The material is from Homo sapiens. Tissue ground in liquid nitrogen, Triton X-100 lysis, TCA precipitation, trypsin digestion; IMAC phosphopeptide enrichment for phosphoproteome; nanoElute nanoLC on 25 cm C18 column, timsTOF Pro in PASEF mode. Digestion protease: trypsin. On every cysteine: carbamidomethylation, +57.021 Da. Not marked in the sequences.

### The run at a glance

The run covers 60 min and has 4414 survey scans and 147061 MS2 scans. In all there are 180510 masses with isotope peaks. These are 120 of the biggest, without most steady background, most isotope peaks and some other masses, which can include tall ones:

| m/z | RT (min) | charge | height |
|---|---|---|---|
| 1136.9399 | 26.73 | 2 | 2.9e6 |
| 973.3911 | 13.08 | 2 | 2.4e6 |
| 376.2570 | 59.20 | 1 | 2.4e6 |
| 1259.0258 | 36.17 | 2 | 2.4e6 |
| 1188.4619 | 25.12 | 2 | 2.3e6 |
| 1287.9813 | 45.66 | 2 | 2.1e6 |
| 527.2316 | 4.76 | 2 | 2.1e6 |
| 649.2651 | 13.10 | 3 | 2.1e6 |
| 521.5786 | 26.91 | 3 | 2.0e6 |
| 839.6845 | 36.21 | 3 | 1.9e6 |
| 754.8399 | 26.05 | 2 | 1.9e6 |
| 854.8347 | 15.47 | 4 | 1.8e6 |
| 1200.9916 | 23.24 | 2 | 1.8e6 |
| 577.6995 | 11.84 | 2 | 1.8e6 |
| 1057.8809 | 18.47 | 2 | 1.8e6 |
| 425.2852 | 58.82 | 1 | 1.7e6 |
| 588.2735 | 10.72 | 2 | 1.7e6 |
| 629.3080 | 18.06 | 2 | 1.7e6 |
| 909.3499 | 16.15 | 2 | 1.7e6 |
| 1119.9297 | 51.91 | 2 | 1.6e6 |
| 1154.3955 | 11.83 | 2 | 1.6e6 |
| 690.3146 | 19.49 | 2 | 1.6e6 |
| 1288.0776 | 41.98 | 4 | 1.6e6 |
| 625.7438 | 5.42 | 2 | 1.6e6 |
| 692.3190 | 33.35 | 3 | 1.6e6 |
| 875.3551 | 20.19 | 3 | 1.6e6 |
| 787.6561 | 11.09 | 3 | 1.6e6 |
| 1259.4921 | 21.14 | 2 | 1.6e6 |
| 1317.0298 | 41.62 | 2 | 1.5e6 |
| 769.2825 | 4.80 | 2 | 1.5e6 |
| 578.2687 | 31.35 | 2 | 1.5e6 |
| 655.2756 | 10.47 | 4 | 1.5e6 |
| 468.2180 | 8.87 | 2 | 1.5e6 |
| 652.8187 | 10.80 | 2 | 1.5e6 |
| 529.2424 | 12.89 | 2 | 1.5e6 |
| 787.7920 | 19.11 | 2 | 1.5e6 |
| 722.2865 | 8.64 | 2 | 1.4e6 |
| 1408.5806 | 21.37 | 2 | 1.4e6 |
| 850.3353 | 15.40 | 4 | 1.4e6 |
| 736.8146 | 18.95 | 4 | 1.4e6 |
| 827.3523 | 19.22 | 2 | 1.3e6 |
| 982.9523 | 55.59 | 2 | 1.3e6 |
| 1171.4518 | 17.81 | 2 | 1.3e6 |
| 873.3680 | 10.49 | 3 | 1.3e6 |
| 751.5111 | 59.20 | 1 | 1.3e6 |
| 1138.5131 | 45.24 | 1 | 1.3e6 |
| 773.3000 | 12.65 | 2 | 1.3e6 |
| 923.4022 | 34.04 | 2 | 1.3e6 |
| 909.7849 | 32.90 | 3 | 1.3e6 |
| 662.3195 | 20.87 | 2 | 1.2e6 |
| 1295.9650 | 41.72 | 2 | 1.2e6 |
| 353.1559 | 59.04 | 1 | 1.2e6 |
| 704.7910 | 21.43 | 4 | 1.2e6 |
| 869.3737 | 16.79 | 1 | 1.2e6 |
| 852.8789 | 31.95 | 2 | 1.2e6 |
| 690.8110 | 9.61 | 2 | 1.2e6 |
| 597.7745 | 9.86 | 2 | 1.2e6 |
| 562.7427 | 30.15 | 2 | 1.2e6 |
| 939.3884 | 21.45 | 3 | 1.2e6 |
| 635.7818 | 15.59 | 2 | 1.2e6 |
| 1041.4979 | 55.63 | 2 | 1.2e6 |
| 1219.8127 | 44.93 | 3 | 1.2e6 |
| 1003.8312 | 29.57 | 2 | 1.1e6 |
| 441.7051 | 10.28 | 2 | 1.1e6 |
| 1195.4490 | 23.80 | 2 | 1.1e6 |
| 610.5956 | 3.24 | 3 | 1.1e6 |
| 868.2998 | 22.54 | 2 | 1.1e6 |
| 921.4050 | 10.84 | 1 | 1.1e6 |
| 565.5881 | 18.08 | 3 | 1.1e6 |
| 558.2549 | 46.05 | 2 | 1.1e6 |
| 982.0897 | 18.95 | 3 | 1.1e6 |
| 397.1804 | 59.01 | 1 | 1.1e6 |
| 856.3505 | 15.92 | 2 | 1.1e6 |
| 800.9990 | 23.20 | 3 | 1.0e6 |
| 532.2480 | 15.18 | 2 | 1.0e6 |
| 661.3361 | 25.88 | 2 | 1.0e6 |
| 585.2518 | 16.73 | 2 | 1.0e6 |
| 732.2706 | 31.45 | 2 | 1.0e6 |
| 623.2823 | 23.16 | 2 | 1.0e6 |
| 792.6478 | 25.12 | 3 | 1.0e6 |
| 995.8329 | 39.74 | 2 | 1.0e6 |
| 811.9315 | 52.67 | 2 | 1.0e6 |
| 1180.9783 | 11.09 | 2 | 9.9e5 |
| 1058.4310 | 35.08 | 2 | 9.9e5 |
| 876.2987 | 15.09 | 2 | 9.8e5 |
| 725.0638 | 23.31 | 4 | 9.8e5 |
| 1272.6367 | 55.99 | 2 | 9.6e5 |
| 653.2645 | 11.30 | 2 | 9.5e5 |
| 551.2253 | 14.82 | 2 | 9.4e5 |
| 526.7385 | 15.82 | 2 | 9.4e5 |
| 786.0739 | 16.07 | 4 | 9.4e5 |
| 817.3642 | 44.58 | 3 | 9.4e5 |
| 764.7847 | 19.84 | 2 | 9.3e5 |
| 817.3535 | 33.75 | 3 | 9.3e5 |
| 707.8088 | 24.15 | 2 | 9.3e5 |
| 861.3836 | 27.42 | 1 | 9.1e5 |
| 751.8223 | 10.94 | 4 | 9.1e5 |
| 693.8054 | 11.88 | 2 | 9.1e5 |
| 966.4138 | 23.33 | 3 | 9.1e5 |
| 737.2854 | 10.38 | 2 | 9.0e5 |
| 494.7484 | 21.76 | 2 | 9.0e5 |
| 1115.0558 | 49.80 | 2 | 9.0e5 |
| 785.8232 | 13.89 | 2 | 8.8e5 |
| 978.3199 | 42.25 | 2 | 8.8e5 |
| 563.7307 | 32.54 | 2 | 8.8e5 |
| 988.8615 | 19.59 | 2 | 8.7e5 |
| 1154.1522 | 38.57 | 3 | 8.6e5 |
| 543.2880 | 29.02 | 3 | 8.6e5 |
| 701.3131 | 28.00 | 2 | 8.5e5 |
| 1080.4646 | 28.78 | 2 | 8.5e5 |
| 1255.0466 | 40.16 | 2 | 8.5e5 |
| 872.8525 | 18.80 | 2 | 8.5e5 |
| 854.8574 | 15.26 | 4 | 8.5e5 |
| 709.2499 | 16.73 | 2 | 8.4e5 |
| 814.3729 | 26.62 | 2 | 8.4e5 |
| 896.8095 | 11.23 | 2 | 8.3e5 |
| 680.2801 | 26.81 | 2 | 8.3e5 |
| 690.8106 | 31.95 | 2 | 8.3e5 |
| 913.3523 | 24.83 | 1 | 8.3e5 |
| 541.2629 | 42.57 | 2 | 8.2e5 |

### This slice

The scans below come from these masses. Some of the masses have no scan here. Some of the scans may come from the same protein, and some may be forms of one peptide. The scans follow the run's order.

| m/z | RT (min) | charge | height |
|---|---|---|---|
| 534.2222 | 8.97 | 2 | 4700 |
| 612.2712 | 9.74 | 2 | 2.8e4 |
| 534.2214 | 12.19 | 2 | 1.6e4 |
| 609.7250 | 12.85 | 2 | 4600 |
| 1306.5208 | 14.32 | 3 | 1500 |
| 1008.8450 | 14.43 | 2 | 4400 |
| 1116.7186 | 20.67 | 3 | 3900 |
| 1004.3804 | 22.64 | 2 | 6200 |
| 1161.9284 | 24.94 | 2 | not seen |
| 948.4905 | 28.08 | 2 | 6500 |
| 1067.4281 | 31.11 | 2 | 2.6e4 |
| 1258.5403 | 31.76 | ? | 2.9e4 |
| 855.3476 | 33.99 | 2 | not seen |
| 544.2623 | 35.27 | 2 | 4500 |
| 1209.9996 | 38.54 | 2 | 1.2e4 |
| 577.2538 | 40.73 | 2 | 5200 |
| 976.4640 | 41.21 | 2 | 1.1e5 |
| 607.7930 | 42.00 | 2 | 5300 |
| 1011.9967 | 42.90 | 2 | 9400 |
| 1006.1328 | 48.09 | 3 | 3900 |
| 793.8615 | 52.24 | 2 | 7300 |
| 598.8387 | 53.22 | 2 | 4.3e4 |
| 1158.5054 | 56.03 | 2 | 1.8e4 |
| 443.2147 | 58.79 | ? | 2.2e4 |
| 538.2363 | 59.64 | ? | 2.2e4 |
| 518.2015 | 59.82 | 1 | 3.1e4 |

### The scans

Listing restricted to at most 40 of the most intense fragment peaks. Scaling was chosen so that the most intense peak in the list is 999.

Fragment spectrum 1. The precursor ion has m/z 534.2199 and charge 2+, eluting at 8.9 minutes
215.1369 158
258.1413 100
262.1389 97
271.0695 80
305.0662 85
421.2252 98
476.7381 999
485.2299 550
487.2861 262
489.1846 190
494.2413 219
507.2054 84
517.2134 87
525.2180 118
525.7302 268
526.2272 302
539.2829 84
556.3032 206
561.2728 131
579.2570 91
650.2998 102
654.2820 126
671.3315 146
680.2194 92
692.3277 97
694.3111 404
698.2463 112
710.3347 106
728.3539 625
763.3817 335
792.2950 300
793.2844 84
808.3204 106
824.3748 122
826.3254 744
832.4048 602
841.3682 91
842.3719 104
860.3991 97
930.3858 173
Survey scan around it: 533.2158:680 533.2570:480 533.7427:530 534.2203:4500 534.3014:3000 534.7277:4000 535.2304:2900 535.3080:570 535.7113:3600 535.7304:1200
Assigned peaks:
579.2570,y5
650.2998,y6
763.3817,y7
930.3858,y8
305.0662,b2
489.1846,b4
792.2950,b7
258.1413,y2-H2O
832.4048,y8-H3PO4
694.3111,b7-H3PO4
485.2299,precursor-H3PO4^2+
525.2180,precursor-H2O^2+
Top candidate: HS(+79.97)LASTDEK
Confidence: almost certain, 99%
Source protein: Prolow-density lipoprotein receptor-related protein 1 (LRP1, Q07954)

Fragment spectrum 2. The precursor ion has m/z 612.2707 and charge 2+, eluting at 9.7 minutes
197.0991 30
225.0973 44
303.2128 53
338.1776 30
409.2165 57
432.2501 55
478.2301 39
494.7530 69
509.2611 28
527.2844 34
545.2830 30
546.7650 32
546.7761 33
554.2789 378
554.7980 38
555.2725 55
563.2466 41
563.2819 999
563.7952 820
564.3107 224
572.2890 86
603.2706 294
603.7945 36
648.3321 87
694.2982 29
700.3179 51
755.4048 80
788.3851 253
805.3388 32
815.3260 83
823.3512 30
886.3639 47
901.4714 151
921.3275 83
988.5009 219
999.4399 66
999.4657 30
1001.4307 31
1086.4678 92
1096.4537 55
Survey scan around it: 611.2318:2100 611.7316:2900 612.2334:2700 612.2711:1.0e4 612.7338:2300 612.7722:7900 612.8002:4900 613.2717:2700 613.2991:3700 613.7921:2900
Assigned peaks:
303.2128,y2
432.2501,y3
648.3321,y5
815.3260,y6
886.3639,y7
999.4399,y8
1086.4678,y9
225.0973,b2
338.1776,b3
409.2165,b4
921.3275,b8
788.3851,y7-H3PO4
901.4714,y8-H3PO4
988.5009,y9-H3PO4
494.7530,y9-H3PO4^2+
478.2301,b5-H3PO4
694.2982,b7-H3PO4
823.3512,b8-H3PO4
197.0991,a2
563.2819,precursor-H3PO4^2+
603.2706,precursor-H2O^2+
Top candidate: HSLAS(+79.97)TDEKR
Confidence: highly likely, 95%
Source protein: Prolow-density lipoprotein receptor-related protein 1 (LRP1, Q07954)

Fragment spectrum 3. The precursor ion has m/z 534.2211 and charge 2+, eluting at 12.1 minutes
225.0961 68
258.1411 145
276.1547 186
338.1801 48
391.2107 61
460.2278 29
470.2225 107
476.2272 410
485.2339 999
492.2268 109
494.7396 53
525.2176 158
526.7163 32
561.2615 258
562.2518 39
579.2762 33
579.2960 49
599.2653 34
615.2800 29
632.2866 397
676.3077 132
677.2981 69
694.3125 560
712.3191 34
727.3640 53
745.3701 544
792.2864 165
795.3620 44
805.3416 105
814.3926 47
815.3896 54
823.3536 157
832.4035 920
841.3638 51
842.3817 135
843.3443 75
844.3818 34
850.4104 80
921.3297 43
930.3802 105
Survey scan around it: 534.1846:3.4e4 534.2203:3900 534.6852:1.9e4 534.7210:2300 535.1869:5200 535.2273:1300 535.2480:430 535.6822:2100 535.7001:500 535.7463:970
Against scan 2, this peptide measures about 156.10 Da lighter. The peaks in common include that scan's b2, b3 and b8. Moved by the same mass: scan 2's y3 to 276.1547 (y2 here), y5 to 492.2268 (y4 here), y8 to 843.3443 (y7 here), y9 to 930.3802 (y8 here).
Assigned peaks:
276.1547,y2
492.2268,y4
843.3443,y7
930.3802,y8
225.0961,b2
338.1801,b3
792.2864,b7
921.3297,b8
258.1411,y2-H2O
632.2866,y6-H3PO4
745.3701,y7-H3PO4
832.4035,y8-H3PO4
391.2107,b4-H2O
694.3125,b7-H3PO4
823.3536,b8-H3PO4
485.2339,precursor-H3PO4^2+
525.2176,precursor-H2O^2+
Top candidate: HSLAS(+79.97)TDEK
Confidence: almost certain, 98%
Source protein: Prolow-density lipoprotein receptor-related protein 1 (LRP1, Q07954)

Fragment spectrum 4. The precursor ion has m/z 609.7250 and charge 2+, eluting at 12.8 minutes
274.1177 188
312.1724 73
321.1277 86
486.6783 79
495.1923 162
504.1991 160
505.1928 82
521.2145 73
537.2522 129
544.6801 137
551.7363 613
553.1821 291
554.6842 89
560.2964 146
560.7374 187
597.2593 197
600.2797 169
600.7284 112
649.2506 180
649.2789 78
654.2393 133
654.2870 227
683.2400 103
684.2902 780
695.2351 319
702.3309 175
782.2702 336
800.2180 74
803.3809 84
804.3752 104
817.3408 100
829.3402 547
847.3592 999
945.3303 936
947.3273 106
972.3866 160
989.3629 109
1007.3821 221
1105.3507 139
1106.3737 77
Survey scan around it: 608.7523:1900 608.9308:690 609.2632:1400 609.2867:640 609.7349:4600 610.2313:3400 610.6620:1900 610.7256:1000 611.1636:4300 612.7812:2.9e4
Assigned peaks:
695.2351,y5
782.2702,y6
945.3303,y7
1105.3507,y8
553.1821,y8^2+
274.1177,b2
597.2593,y5-H3PO4
684.2902,y6-H3PO4
847.3592,y7-H3PO4
1007.3821,y8-H3PO4
504.1991,y8-H3PO4^2+
544.6801,y8-NH3^2+
560.7374,precursor-H3PO4^2+
600.7284,precursor-H2O^2+
Top candidate: LCYSS(+79.97)DHEK
Confidence: almost certain, 99%
Source protein: Glutathione S-transferase Mu 3 (GSTM3, P21266)

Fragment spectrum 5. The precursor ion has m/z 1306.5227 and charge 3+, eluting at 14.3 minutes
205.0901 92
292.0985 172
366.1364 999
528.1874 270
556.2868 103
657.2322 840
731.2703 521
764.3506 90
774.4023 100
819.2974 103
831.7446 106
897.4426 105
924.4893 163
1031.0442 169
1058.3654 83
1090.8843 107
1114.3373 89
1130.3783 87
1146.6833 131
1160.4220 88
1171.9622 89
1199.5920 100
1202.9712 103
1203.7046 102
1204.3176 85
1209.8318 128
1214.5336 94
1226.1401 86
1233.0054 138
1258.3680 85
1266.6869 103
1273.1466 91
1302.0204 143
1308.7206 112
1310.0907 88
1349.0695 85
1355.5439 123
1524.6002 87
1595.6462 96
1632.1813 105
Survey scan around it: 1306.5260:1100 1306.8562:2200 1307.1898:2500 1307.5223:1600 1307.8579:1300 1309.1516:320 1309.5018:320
Assigned peaks:
1595.6462,y15
1349.0695,y25^2+
731.2703,b7
1202.9712,b22-NH3^2+
Top candidate: (-17.03)-QSGDVTCNCTDGRVAPSCLTCVGHCSNGGSCTMNSK
Confidence: about even, 55%
Source protein: Prolow-density lipoprotein receptor-related protein 1 (LRP1, Q07954), if the peptide is right

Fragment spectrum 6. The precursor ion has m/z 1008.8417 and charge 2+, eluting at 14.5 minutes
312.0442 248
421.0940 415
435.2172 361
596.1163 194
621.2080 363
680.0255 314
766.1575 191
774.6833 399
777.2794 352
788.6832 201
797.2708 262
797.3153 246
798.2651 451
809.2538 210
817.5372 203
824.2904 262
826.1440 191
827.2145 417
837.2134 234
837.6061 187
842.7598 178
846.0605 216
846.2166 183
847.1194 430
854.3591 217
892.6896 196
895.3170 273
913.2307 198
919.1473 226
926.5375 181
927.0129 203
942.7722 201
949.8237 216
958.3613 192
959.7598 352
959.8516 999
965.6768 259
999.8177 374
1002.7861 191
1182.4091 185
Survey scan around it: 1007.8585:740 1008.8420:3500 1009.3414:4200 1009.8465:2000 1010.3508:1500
Assigned peaks:
435.2172,y5
895.3170,y9
959.8516,precursor-H3PO4^2+
Top candidate: HSLDS(+79.97)DEEEDDDDGGSSK
Confidence: less likely, 30%
Next best: HS(+79.97)LDSDEEEDDDDGGSSK, less likely, 25%
Positional isomers that this scan does not fully resolve.
Source protein: CD2 antigen cytoplasmic tail-binding protein 2 (CD2BP2, O95400), if the peptide is right

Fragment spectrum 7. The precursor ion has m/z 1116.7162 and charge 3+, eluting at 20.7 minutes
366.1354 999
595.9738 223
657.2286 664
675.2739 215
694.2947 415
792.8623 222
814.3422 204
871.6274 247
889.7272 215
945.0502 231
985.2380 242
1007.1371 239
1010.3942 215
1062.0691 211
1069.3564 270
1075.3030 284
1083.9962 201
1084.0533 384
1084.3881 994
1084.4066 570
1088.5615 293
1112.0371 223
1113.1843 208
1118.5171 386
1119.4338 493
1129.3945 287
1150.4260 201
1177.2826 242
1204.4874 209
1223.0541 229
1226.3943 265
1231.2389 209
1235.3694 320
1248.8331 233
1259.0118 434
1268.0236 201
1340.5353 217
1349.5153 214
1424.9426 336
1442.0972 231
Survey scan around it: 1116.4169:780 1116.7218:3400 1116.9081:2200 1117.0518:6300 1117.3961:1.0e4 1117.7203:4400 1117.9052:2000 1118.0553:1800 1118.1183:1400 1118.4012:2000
Assigned peaks:
1424.9426,y24^2+
1084.4066,y19-H3PO4^2+
1084.0533,precursor-H3PO4^3+
1084.3881,precursor-H3PO4^3+ iso1
Top candidate: IEKEDDS(+79.97)EGEESEEEEEGEEEGS(+79.97)ESESR
Confidence: less likely, 10%
Next best: IEKEDDS(+79.97)EGEESEEEEEGEEEGSES(+79.97)ESR, less likely, 10%; IEKEDDS(+79.97)EGEESEEEEEGEEEGSESES(+79.97)R, less likely, 5%; IEKEDDSEGEES(+79.97)EEEEEGEEEGS(+79.97)ESESR, less likely, 5%
Positional isomers that this scan does not fully resolve.
Source protein: SWI/SNF-related matrix-associated actin-dependent regulator of chromatin subfamily A member 4 (SMARCA4, P51532), if the peptide is right

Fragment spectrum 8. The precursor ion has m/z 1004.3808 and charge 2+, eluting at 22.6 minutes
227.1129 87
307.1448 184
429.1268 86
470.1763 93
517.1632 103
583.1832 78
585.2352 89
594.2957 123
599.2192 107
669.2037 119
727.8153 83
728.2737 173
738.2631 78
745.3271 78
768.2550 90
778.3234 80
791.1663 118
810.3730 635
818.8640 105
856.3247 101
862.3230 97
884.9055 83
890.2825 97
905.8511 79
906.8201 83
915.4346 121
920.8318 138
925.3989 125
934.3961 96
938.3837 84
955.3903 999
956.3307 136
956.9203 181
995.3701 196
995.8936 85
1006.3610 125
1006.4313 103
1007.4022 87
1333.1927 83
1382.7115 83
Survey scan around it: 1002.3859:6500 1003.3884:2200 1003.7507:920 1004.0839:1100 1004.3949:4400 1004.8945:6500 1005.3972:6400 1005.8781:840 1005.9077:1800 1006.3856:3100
Assigned peaks:
307.1448,y2
585.2352,y4
810.3730,y6
925.3989,y7
778.3234,y12^2+
599.2192,b6-H3PO4
728.2737,b7-H3PO4
856.3247,b8-H3PO4
955.3903,precursor-H3PO4^2+
995.3701,precursor-H2O^2+
Top candidate: LGS(+79.97)DDEEQEDPKDYCK
Confidence: almost certain, 99%
Source protein: SRSF protein kinase 3 (SRPK3, Q9UPE1)

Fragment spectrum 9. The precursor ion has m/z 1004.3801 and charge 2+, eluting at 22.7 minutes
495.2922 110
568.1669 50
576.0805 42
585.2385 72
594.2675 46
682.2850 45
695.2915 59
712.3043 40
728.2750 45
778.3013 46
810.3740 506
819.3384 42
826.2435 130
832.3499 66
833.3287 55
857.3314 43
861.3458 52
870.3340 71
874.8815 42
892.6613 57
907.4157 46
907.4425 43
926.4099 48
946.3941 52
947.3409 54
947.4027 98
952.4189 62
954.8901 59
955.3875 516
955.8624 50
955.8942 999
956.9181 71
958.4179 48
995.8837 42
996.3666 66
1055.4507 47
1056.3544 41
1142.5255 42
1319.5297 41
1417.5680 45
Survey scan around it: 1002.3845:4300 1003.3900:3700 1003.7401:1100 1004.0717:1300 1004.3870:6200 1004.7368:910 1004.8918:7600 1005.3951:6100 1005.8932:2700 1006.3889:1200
Assigned peaks:
585.2385,y4
810.3740,y6
778.3013,y12^2+
568.1669,b5
826.2435,b7
907.4157,y7-H2O
870.3340,y14-H3PO4^2+
728.2750,b7-H3PO4
955.3875,precursor-H3PO4^2+
995.8837,precursor-NH3^2+
955.8942,precursor-H3PO4^2+ iso1
Top candidate: LGS(+79.97)DDEEQEDPKDYCK
Confidence: more likely than not, 80%
Source protein: SRSF protein kinase 3 (SRPK3, Q9UPE1), if the peptide is right

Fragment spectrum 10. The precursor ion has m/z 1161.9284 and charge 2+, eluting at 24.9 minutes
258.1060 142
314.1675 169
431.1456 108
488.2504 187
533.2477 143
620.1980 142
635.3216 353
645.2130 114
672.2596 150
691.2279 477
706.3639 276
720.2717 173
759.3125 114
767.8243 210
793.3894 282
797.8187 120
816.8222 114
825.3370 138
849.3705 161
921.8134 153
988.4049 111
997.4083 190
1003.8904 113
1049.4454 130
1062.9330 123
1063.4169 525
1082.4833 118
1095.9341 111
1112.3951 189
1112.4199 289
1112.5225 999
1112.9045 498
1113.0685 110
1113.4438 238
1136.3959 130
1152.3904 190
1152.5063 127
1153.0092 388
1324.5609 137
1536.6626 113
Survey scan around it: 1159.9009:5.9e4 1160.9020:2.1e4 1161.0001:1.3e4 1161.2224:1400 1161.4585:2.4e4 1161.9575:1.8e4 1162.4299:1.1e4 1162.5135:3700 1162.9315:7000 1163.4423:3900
Assigned peaks:
488.2504,y4
635.3216,y5
706.3639,y6
793.3894,y7
1082.4833,y10
816.8222,y15^2+
691.2279,b7
767.8243,y15-H3PO4^2+
825.3370,y16-H3PO4^2+
997.4083,y20-H3PO4^2+
258.1060,internal AGE
Top candidate: ACSAGEDPNGS(+79.97)DSSDSAFQNAR
Confidence: more likely than not, 75%
Next best: ACSAGEDPNGSDS(+79.97)SDSAFQNAR, less likely, 5%; ACSAGEDPNGSDSS(+79.97)DSAFQNAR, less likely, 5%
Positional isomers that this scan does not fully resolve.
Source protein: Prickle-like protein 2 (PRICKLE2, Q7Z3G6)

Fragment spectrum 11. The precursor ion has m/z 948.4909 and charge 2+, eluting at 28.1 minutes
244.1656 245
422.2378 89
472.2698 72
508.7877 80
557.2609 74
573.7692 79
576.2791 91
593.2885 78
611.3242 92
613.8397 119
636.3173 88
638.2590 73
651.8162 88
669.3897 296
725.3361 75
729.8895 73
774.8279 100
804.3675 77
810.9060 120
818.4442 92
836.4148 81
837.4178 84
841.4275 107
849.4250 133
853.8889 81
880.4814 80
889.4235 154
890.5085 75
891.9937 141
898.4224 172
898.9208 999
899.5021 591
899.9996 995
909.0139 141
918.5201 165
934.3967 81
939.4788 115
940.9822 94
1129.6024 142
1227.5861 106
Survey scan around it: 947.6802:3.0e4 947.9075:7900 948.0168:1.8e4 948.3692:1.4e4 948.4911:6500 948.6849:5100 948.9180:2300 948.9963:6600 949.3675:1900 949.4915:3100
Assigned peaks:
669.3897,y6
880.4814,y8
1227.5861,b11
636.3173,y11-NH3^2+
918.5201,b9-H3PO4
1129.6024,b11-H3PO4
613.8397,b12-H3PO4^2+
899.5021,precursor-H3PO4^2+
939.4788,precursor-H2O^2+
422.2378,internal PPNL
899.9996,precursor-H3PO4^2+ iso1
Top candidate: GRPPAEKLS(+79.97)PNPPNLTK
Confidence: about even, 60%
Source protein: SWI/SNF-related matrix-associated actin-dependent regulator of chromatin subfamily A member 4 (SMARCA4, P51532), if the peptide is right

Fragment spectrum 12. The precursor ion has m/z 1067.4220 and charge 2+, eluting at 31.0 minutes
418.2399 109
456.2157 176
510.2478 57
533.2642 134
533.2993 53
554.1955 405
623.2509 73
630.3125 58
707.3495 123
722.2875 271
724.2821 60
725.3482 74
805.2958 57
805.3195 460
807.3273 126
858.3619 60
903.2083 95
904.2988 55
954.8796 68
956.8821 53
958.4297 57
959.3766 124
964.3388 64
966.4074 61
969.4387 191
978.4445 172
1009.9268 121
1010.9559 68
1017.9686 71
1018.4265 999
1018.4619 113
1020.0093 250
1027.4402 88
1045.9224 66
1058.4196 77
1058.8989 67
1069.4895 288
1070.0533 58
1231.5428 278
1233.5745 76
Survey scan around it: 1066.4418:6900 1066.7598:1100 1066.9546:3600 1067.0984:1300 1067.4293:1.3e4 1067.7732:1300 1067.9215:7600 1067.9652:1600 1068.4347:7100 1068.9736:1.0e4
Assigned peaks:
418.2399,y4
533.2642,y5
1231.5428,y11
959.3766,y16^2+
554.1955,b4
722.2875,b6
456.2157,b4-H3PO4
805.3195,b7-H3PO4
1018.4265,precursor-H3PO4^2+
1058.4196,precursor-H2O^2+
1058.8989,precursor-NH3^2+
Top candidate: TDRT(+79.97)PAT(+79.97)PEEDLDDATAR
Confidence: highly likely, 85%
Source protein: Janus kinase and microtubule-interacting protein 1 (JAKMIP1, Q96N16)

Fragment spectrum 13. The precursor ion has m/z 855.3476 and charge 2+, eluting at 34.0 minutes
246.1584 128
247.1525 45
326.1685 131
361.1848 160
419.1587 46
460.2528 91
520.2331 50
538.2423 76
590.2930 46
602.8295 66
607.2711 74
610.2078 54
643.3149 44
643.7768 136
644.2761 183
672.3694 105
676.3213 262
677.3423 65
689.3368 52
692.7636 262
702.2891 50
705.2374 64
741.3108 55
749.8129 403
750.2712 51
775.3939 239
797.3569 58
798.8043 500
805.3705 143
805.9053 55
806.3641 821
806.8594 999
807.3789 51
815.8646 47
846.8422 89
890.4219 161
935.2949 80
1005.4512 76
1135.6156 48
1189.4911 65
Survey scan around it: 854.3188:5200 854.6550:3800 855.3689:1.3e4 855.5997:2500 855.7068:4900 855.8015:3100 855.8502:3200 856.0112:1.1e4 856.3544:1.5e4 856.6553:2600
Assigned peaks:
246.1584,y2
361.1848,y3
460.2528,y4
676.3213,y6
775.3939,y7
890.4219,y8
1005.4512,y9
692.7636,y12^2+
750.2712,y13^2+
798.8043,y14^2+
326.1685,b3
538.2423,b5
705.2374,b6
935.2949,b8
1189.4911,y11-H3PO4
643.7768,y12-H3PO4^2+
749.8129,y14-H3PO4^2+
520.2331,b5-H2O
607.2711,b6-H3PO4
806.3641,precursor-H3PO4^2+
846.8422,precursor-NH3^2+
644.2761,y12-H3PO4^2+ iso1
806.8594,precursor-H3PO4^2+ iso1
Top candidate: IPDPDS(+79.97)DDVSEVDAR
Confidence: almost certain, 99%
Source protein: SWI/SNF-related matrix-associated actin-dependent regulator of chromatin subfamily A member 4 (SMARCA4, P51532)

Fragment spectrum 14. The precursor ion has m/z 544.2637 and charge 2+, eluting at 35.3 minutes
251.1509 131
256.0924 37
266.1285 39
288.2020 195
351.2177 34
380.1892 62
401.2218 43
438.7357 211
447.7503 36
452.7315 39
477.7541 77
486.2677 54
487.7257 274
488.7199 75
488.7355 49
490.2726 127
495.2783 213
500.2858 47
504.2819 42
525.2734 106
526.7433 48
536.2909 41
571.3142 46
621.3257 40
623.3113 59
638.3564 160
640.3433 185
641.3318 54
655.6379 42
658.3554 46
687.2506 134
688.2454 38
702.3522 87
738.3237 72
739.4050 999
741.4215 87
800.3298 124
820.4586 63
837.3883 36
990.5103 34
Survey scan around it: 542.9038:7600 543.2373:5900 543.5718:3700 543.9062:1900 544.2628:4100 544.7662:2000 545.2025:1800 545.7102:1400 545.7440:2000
Assigned peaks:
288.2020,y2
500.2858,y4
571.3142,y5
738.3237,y6
837.3883,y7
487.7257,y8^2+
251.1509,b2
800.3298,b7
640.3433,y6-H3PO4
739.4050,y7-H3PO4
438.7357,y8-H3PO4^2+
490.2726,b5-H3PO4
702.3522,b7-H3PO4
495.2783,precursor-H3PO4^2+
Top candidate: LHVS(+79.97)APDLR
Confidence: almost certain, 99%
Source protein: C2 calcium-dependent domain-containing protein 4D (C2CD4D, B7Z1M9)

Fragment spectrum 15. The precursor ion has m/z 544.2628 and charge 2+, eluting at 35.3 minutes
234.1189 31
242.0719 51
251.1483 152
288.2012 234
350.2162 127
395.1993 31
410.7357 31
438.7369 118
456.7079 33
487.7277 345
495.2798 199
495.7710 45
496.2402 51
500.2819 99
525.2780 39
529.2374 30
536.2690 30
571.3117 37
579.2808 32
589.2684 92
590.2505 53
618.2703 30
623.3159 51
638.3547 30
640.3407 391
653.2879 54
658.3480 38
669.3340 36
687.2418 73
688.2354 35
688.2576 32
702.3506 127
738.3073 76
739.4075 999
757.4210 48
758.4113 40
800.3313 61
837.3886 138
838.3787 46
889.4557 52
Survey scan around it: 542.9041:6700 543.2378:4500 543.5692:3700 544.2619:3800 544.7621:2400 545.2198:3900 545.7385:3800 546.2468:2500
The same precursor as scan 14 and at about the same time. Recurring here: scan 14's b2, b7, y2, y4, y5, y6, y7 and y8^2+.
Assigned peaks:
288.2012,y2
500.2819,y4
571.3117,y5
738.3073,y6
837.3886,y7
487.7277,y8^2+
251.1483,b2
350.2162,b3
800.3313,b7
640.3407,y6-H3PO4
739.4075,y7-H3PO4
438.7369,y8-H3PO4^2+
702.3506,b7-H3PO4
495.2798,precursor-H3PO4^2+
Top candidate: LHVS(+79.97)APDLR
Confidence: almost certain, 99%
Source protein: C2 calcium-dependent domain-containing protein 4D (C2CD4D, B7Z1M9)

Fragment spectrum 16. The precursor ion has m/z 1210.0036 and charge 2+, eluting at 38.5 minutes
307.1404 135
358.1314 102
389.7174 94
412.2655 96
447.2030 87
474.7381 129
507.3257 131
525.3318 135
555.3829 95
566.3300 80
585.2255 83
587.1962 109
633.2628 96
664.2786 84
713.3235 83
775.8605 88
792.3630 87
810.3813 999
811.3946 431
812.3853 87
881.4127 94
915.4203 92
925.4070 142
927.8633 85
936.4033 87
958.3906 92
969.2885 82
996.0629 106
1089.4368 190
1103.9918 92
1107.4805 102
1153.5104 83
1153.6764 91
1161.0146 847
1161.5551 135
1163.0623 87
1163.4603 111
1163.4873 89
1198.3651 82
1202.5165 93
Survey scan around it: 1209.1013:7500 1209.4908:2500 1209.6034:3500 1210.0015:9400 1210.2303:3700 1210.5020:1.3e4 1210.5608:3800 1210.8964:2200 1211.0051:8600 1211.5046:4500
Against scan 8, the neutral mass is about 411.25 Da heavier. The peaks in common include scan 8's y2, y4, y6 and y7.
Assigned peaks:
307.1404,y2
585.2255,y4
713.3235,y5
810.3813,y6
925.4070,y7
1089.4368,y18^2+
525.3318,b5
792.3630,y6-H2O
507.3257,b5-H2O
881.4127,b9-H3PO4
1161.0146,precursor-H3PO4^2+
Top candidate: LQGLLGS(+79.97)DDEEQEDPKDYCK
Confidence: highly likely, 90%
Source protein: SRSF protein kinase 3 (SRPK3, Q9UPE1)

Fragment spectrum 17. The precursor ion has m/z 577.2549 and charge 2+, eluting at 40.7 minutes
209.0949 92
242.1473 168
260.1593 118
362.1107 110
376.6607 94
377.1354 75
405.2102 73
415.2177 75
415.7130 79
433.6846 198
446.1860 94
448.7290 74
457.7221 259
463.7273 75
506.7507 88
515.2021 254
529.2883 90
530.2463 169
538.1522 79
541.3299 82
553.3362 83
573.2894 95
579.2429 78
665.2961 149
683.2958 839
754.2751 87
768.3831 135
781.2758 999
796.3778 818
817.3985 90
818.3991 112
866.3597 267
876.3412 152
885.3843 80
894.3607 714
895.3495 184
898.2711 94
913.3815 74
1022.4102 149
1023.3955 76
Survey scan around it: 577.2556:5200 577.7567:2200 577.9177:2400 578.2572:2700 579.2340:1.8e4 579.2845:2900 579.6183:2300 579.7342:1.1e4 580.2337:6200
Assigned peaks: no assignments
Top candidate: unassigned

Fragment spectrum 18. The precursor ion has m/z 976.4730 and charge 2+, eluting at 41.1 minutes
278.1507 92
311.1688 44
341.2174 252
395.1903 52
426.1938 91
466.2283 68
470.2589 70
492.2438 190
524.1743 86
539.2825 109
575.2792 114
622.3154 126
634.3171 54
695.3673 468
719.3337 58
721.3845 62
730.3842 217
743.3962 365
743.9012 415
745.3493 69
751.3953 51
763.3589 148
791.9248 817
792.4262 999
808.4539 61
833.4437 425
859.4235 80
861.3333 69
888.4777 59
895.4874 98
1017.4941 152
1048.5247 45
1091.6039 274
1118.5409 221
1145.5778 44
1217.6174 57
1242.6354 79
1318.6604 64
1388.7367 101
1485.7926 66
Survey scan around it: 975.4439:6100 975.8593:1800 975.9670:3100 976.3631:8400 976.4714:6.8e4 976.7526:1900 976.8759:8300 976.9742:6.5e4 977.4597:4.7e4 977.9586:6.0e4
Assigned peaks:
341.2174,y3
470.2589,y4
695.3673,y6
808.4539,y7
895.4874,y8
1091.6039,y10
1388.7367,y13
1485.7926,y14
743.3962,y14^2+
791.9248,y15^2+
861.3333,b8
833.4437,y16-H3PO4^2+
466.2283,b5-H3PO4
634.3171,b7-H3PO4
763.3589,b8-H3PO4
395.1903,internal PPAE
492.2438,internal PPPAE
743.9012,y14^2+ iso1
792.4262,y15^2+ iso1
Top candidate: STT(+79.97)PPPAEPVSLPQEPPK
Confidence: more likely than not, 80%
Next best: S(+79.97)TTPPPAEPVSLPQEPPK, less likely, 15%
Positional isomers that this scan does not fully resolve.
Source protein: Ras GTPase-activating protein-binding protein 2 (G3BP2, Q9UN86)

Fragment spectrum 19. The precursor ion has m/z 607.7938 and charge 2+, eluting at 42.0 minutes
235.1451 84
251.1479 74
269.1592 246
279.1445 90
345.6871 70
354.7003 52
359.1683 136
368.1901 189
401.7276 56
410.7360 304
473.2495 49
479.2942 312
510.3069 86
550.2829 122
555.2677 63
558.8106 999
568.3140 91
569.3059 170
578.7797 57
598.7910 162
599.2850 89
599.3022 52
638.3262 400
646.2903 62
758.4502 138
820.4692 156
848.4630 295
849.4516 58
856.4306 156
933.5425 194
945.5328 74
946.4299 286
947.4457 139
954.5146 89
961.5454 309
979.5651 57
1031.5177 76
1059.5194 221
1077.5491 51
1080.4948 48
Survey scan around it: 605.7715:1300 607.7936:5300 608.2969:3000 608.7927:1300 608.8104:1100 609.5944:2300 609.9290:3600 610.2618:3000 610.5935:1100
Assigned peaks:
269.1592,y2
479.2942,y4
646.2903,y5
856.4306,y7
550.2829,y9^2+
359.1683,b3
569.3059,b5
946.4299,b8
1059.5194,b9
251.1479,y2-H2O
758.4502,y7-H3PO4
638.3262,b6-H3PO4
368.1901,b7-H3PO4^2+
848.4630,b8-H3PO4
961.5454,b9-H3PO4
1031.5177,a9
558.8106,precursor-H3PO4^2+
598.7910,precursor-H2O^2+
599.2850,precursor-NH3^2+
Top candidate: DSRPLS(+79.97)PILH
Confidence: almost certain, 99%
Source protein: Protein transport protein Sec24B (SEC24B, O95487)

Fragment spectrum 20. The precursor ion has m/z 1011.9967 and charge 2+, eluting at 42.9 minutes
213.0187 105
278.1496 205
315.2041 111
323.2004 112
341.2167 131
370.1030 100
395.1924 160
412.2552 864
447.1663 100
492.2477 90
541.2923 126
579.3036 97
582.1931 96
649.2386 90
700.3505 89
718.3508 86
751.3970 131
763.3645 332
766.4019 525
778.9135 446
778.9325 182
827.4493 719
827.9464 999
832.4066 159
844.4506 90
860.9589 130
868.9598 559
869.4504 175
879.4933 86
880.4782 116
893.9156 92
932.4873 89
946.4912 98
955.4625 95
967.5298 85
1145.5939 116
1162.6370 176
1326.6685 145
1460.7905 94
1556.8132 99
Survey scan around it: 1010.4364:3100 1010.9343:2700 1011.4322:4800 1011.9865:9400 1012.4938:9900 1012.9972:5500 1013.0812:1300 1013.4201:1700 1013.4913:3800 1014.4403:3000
Assigned peaks:
315.2041,y3
412.2552,y4
541.2923,y5
766.4019,y7
879.4933,y8
1162.6370,y11
1556.8132,y15
778.9135,y15^2+
827.4493,y16^2+
370.1030,b3
868.9598,y17-H3PO4^2+
763.3645,b8-H3PO4
395.1924,internal PPAE
827.9464,y16^2+ iso1
Top candidate: STT(+79.97)PPPAEPVSLPQEPPKA
Confidence: about even, 45%
Next best: S(+79.97)TTPPPAEPVSLPQEPPKA, about even, 45%; ST(+79.97)TPPPAEPVSLPQEPPKA, less likely, 5%
Positional isomers that this scan does not fully resolve.
Source protein: Ras GTPase-activating protein-binding protein 2 (G3BP2, Q9UN86)

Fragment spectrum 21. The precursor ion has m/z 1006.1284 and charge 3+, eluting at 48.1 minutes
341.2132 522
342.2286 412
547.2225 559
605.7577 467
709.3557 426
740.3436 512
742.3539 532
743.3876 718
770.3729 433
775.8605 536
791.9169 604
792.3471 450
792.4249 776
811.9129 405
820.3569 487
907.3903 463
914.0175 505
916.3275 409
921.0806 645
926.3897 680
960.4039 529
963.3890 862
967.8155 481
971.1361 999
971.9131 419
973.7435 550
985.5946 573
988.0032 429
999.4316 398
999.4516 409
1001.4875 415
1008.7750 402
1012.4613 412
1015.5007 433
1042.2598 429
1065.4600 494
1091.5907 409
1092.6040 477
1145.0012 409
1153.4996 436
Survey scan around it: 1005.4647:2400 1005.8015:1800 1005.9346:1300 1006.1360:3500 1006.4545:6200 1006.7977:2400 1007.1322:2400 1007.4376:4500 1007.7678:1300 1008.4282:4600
Assigned peaks:
341.2132,y3
1091.5907,y10
743.3876,y14^2+
791.9169,y15^2+
1145.0012,y20^2+
963.3890,b16^2+
1012.4613,b18-H3PO4^2+
792.4249,y15^2+ iso1
Top candidate: NLEELEEKS(+79.97)TT(+79.97)PPPAEPVSLPQEPPK
Confidence: less likely, 35%
Next best: NLEELEEKS(+79.97)T(+79.97)TPPPAEPVSLPQEPPK, less likely, 15%; NLEELEEKST(+79.97)T(+79.97)PPPAEPVSLPQEPPK, less likely, 10%
Positional isomers that this scan does not fully resolve.
Source protein: Ras GTPase-activating protein-binding protein 2 (G3BP2, Q9UN86), if the peptide is right

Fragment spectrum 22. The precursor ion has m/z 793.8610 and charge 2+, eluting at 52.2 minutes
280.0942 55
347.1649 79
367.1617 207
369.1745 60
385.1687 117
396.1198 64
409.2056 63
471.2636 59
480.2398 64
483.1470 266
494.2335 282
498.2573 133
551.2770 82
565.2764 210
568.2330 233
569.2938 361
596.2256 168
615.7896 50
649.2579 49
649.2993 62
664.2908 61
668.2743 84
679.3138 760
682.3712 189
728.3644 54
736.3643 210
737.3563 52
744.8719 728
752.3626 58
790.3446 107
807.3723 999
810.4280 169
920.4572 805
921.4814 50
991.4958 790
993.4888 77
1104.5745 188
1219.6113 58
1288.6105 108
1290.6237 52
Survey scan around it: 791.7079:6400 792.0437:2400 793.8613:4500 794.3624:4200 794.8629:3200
Assigned peaks:
347.1649,y3
494.2335,y4
565.2764,y5
679.3138,y6
807.3723,y7
920.4572,y8
991.4958,y9
1104.5745,y10
1219.6113,y11
483.1470,b4
596.2256,b5
790.3446,y7-NH3
1288.6105,y12-H2O
385.1687,b4-H3PO4
498.2573,b5-H3PO4
569.2938,b6-H3PO4
649.2579,b6-H2O
682.3712,b7-H3PO4
810.4280,b8-H3PO4
568.2330,a5
744.8719,precursor-H3PO4^2+
Top candidate: T(+79.97)VSDLALQNAFGDR
Confidence: about even, 50%
Next best: TVS(+79.97)DLALQNAFGDR, about even, 45%
Positional isomers that this scan does not fully resolve.
Source protein: Prickle-like protein 2 (PRICKLE2, Q7Z3G6)

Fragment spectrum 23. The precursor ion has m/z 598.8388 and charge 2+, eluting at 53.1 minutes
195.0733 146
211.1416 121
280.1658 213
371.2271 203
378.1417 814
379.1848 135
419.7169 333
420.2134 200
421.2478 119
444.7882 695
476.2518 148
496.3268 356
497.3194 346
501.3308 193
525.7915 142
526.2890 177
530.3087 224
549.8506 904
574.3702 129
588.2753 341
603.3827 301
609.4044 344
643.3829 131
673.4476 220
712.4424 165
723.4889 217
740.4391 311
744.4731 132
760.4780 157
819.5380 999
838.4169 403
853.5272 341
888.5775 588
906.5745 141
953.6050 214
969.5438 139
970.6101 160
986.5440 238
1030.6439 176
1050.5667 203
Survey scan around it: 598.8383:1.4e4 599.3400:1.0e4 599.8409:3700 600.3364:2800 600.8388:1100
Assigned peaks:
496.3268,y4
609.4044,y5
819.5380,y7
986.5440,y8
211.1416,b2
378.1417,b3
588.2753,b5
838.4169,b7
419.7169,b7^2+
476.2518,b8^2+
1050.5667,b9
525.7915,b9^2+
888.5775,y8-H3PO4
444.7882,y8-H3PO4^2+
501.3308,y9-H3PO4^2+
280.1658,b3-H3PO4
603.3827,b6-H3PO4
740.4391,b7-H3PO4
853.5272,b8-H3PO4
549.8506,precursor-H3PO4^2+
574.3702,internal PILHI
526.2890,b9^2+ iso1
Top candidate: PLS(+79.97)PILHIVK
Confidence: almost certain, 99%
Source protein: Protein transport protein Sec24B (SEC24B, O95487)

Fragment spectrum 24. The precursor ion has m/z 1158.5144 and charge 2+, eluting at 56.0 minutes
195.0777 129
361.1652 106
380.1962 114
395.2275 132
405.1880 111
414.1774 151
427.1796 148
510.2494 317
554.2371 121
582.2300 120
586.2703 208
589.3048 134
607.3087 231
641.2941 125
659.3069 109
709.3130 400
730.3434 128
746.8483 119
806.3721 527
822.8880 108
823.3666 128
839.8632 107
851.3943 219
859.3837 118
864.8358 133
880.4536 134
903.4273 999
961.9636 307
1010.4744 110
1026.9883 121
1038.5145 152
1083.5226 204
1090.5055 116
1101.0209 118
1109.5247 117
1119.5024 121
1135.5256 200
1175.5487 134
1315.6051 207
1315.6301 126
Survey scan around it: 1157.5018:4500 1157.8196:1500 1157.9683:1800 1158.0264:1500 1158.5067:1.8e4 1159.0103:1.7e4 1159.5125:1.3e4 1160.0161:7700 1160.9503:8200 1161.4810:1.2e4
Assigned peaks:
709.3130,y6
806.3721,y7
903.4273,y8
730.3434,b7
1135.5256,b11
1083.5226,y10-H3PO4
1315.6301,b13-H3PO4
1026.9883,b20-H3PO4^2+
1109.5247,precursor-H3PO4^2+
395.2275,internal PPSL
510.2494,internal PPSLD
607.3087,internal PPPSLD
641.2941,internal PPSLDM
Top candidate: GLGCQTLGPHNPT(+79.97)PPPSLDMF
Confidence: highly likely, 90%
Source protein: CD2 antigen cytoplasmic tail-binding protein 2 (CD2BP2, O95400)

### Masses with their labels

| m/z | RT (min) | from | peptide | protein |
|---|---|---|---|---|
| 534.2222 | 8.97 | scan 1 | HS(+79.97)LASTDEK | LRP1 |
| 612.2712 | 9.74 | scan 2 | HSLAS(+79.97)TDEKR | LRP1 |
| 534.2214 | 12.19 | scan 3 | HSLAS(+79.97)TDEK | LRP1 |
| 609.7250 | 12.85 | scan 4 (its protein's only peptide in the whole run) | LCYSS(+79.97)DHEK | GSTM3 (rests on one peptide) |
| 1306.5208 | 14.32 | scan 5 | (-17.03)-QSGDVTCNCTDGRVAPSCLTCVGHCSNGGSCTMNSK (uncertain) | LRP1, if the peptide is right |
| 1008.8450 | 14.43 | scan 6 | HSLDS(+79.97)DEEEDDDDGGSSK (only a guess) | CD2BP2, if the peptide is right |
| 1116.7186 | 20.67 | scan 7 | IEKEDDS(+79.97)EGEESEEEEEGEEEGS(+79.97)ESESR (only a guess) | SMARCA4, if the peptide is right |
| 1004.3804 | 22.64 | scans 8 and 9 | LGS(+79.97)DDEEQEDPKDYCK | SRPK3 |
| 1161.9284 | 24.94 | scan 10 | ACSAGEDPNGS(+79.97)DSSDSAFQNAR (site uncertain) | PRICKLE2 |
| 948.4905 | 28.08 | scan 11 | GRPPAEKLS(+79.97)PNPPNLTK (uncertain) | SMARCA4, if the peptide is right |
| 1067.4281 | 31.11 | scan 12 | TDRT(+79.97)PAT(+79.97)PEEDLDDATAR | JAKMIP1 |
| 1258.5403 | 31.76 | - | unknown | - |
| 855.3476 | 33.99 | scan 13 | IPDPDS(+79.97)DDVSEVDAR | SMARCA4 |
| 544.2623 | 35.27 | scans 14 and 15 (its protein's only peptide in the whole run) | LHVS(+79.97)APDLR | C2CD4D (rests on one peptide) |
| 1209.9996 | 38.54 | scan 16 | LQGLLGS(+79.97)DDEEQEDPKDYCK | SRPK3 |
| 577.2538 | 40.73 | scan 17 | unknown | - |
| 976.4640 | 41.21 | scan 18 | STT(+79.97)PPPAEPVSLPQEPPK (site uncertain) | G3BP2 |
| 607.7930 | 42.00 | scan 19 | DSRPLS(+79.97)PILH | SEC24B |
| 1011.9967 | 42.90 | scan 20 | STT(+79.97)PPPAEPVSLPQEPPKA (site uncertain) | G3BP2 |
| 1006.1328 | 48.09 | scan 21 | NLEELEEKS(+79.97)TT(+79.97)PPPAEPVSLPQEPPK (only a guess) | G3BP2, if the peptide is right |
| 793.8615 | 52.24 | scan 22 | T(+79.97)VSDLALQNAFGDR (site uncertain) | PRICKLE2 |
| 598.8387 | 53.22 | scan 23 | PLS(+79.97)PILHIVK | SEC24B |
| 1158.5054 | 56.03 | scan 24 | GLGCQTLGPHNPT(+79.97)PPPSLDMF | CD2BP2 |
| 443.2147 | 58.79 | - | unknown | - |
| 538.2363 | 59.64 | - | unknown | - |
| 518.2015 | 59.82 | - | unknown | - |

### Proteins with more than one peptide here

- Scans 1, 2 and 3: 2 peptides of Prolow-density lipoprotein receptor-related protein 1 (LRP1, Q07954). These scans cover residues 4519-4528 of its 4544 residues. Scan 5 may belong here too.
- Scans 8 and 16: 2 peptides of SRSF protein kinase 3 (SRPK3, Q9UPE1). These scans cover residues 44-63 of its 567 residues. Scan 9 may belong here too.
- Scans 10 and 22: 2 peptides of Prickle-like protein 2 (PRICKLE2, Q7Z3G6). These scans cover residues 309-330 and 751-764 of its 844 residues.
- Scans 18 and 20: 2 peptides of Ras GTPase-activating protein-binding protein 2 (G3BP2, Q9UN86). These scans cover residues 225-243 of its 482 residues. Scan 21 may belong here too.
- Scans 19 and 23: 2 peptides of Protein transport protein Sec24B (SEC24B, O95487). These scans cover residues 1219-1231 of its 1268 residues.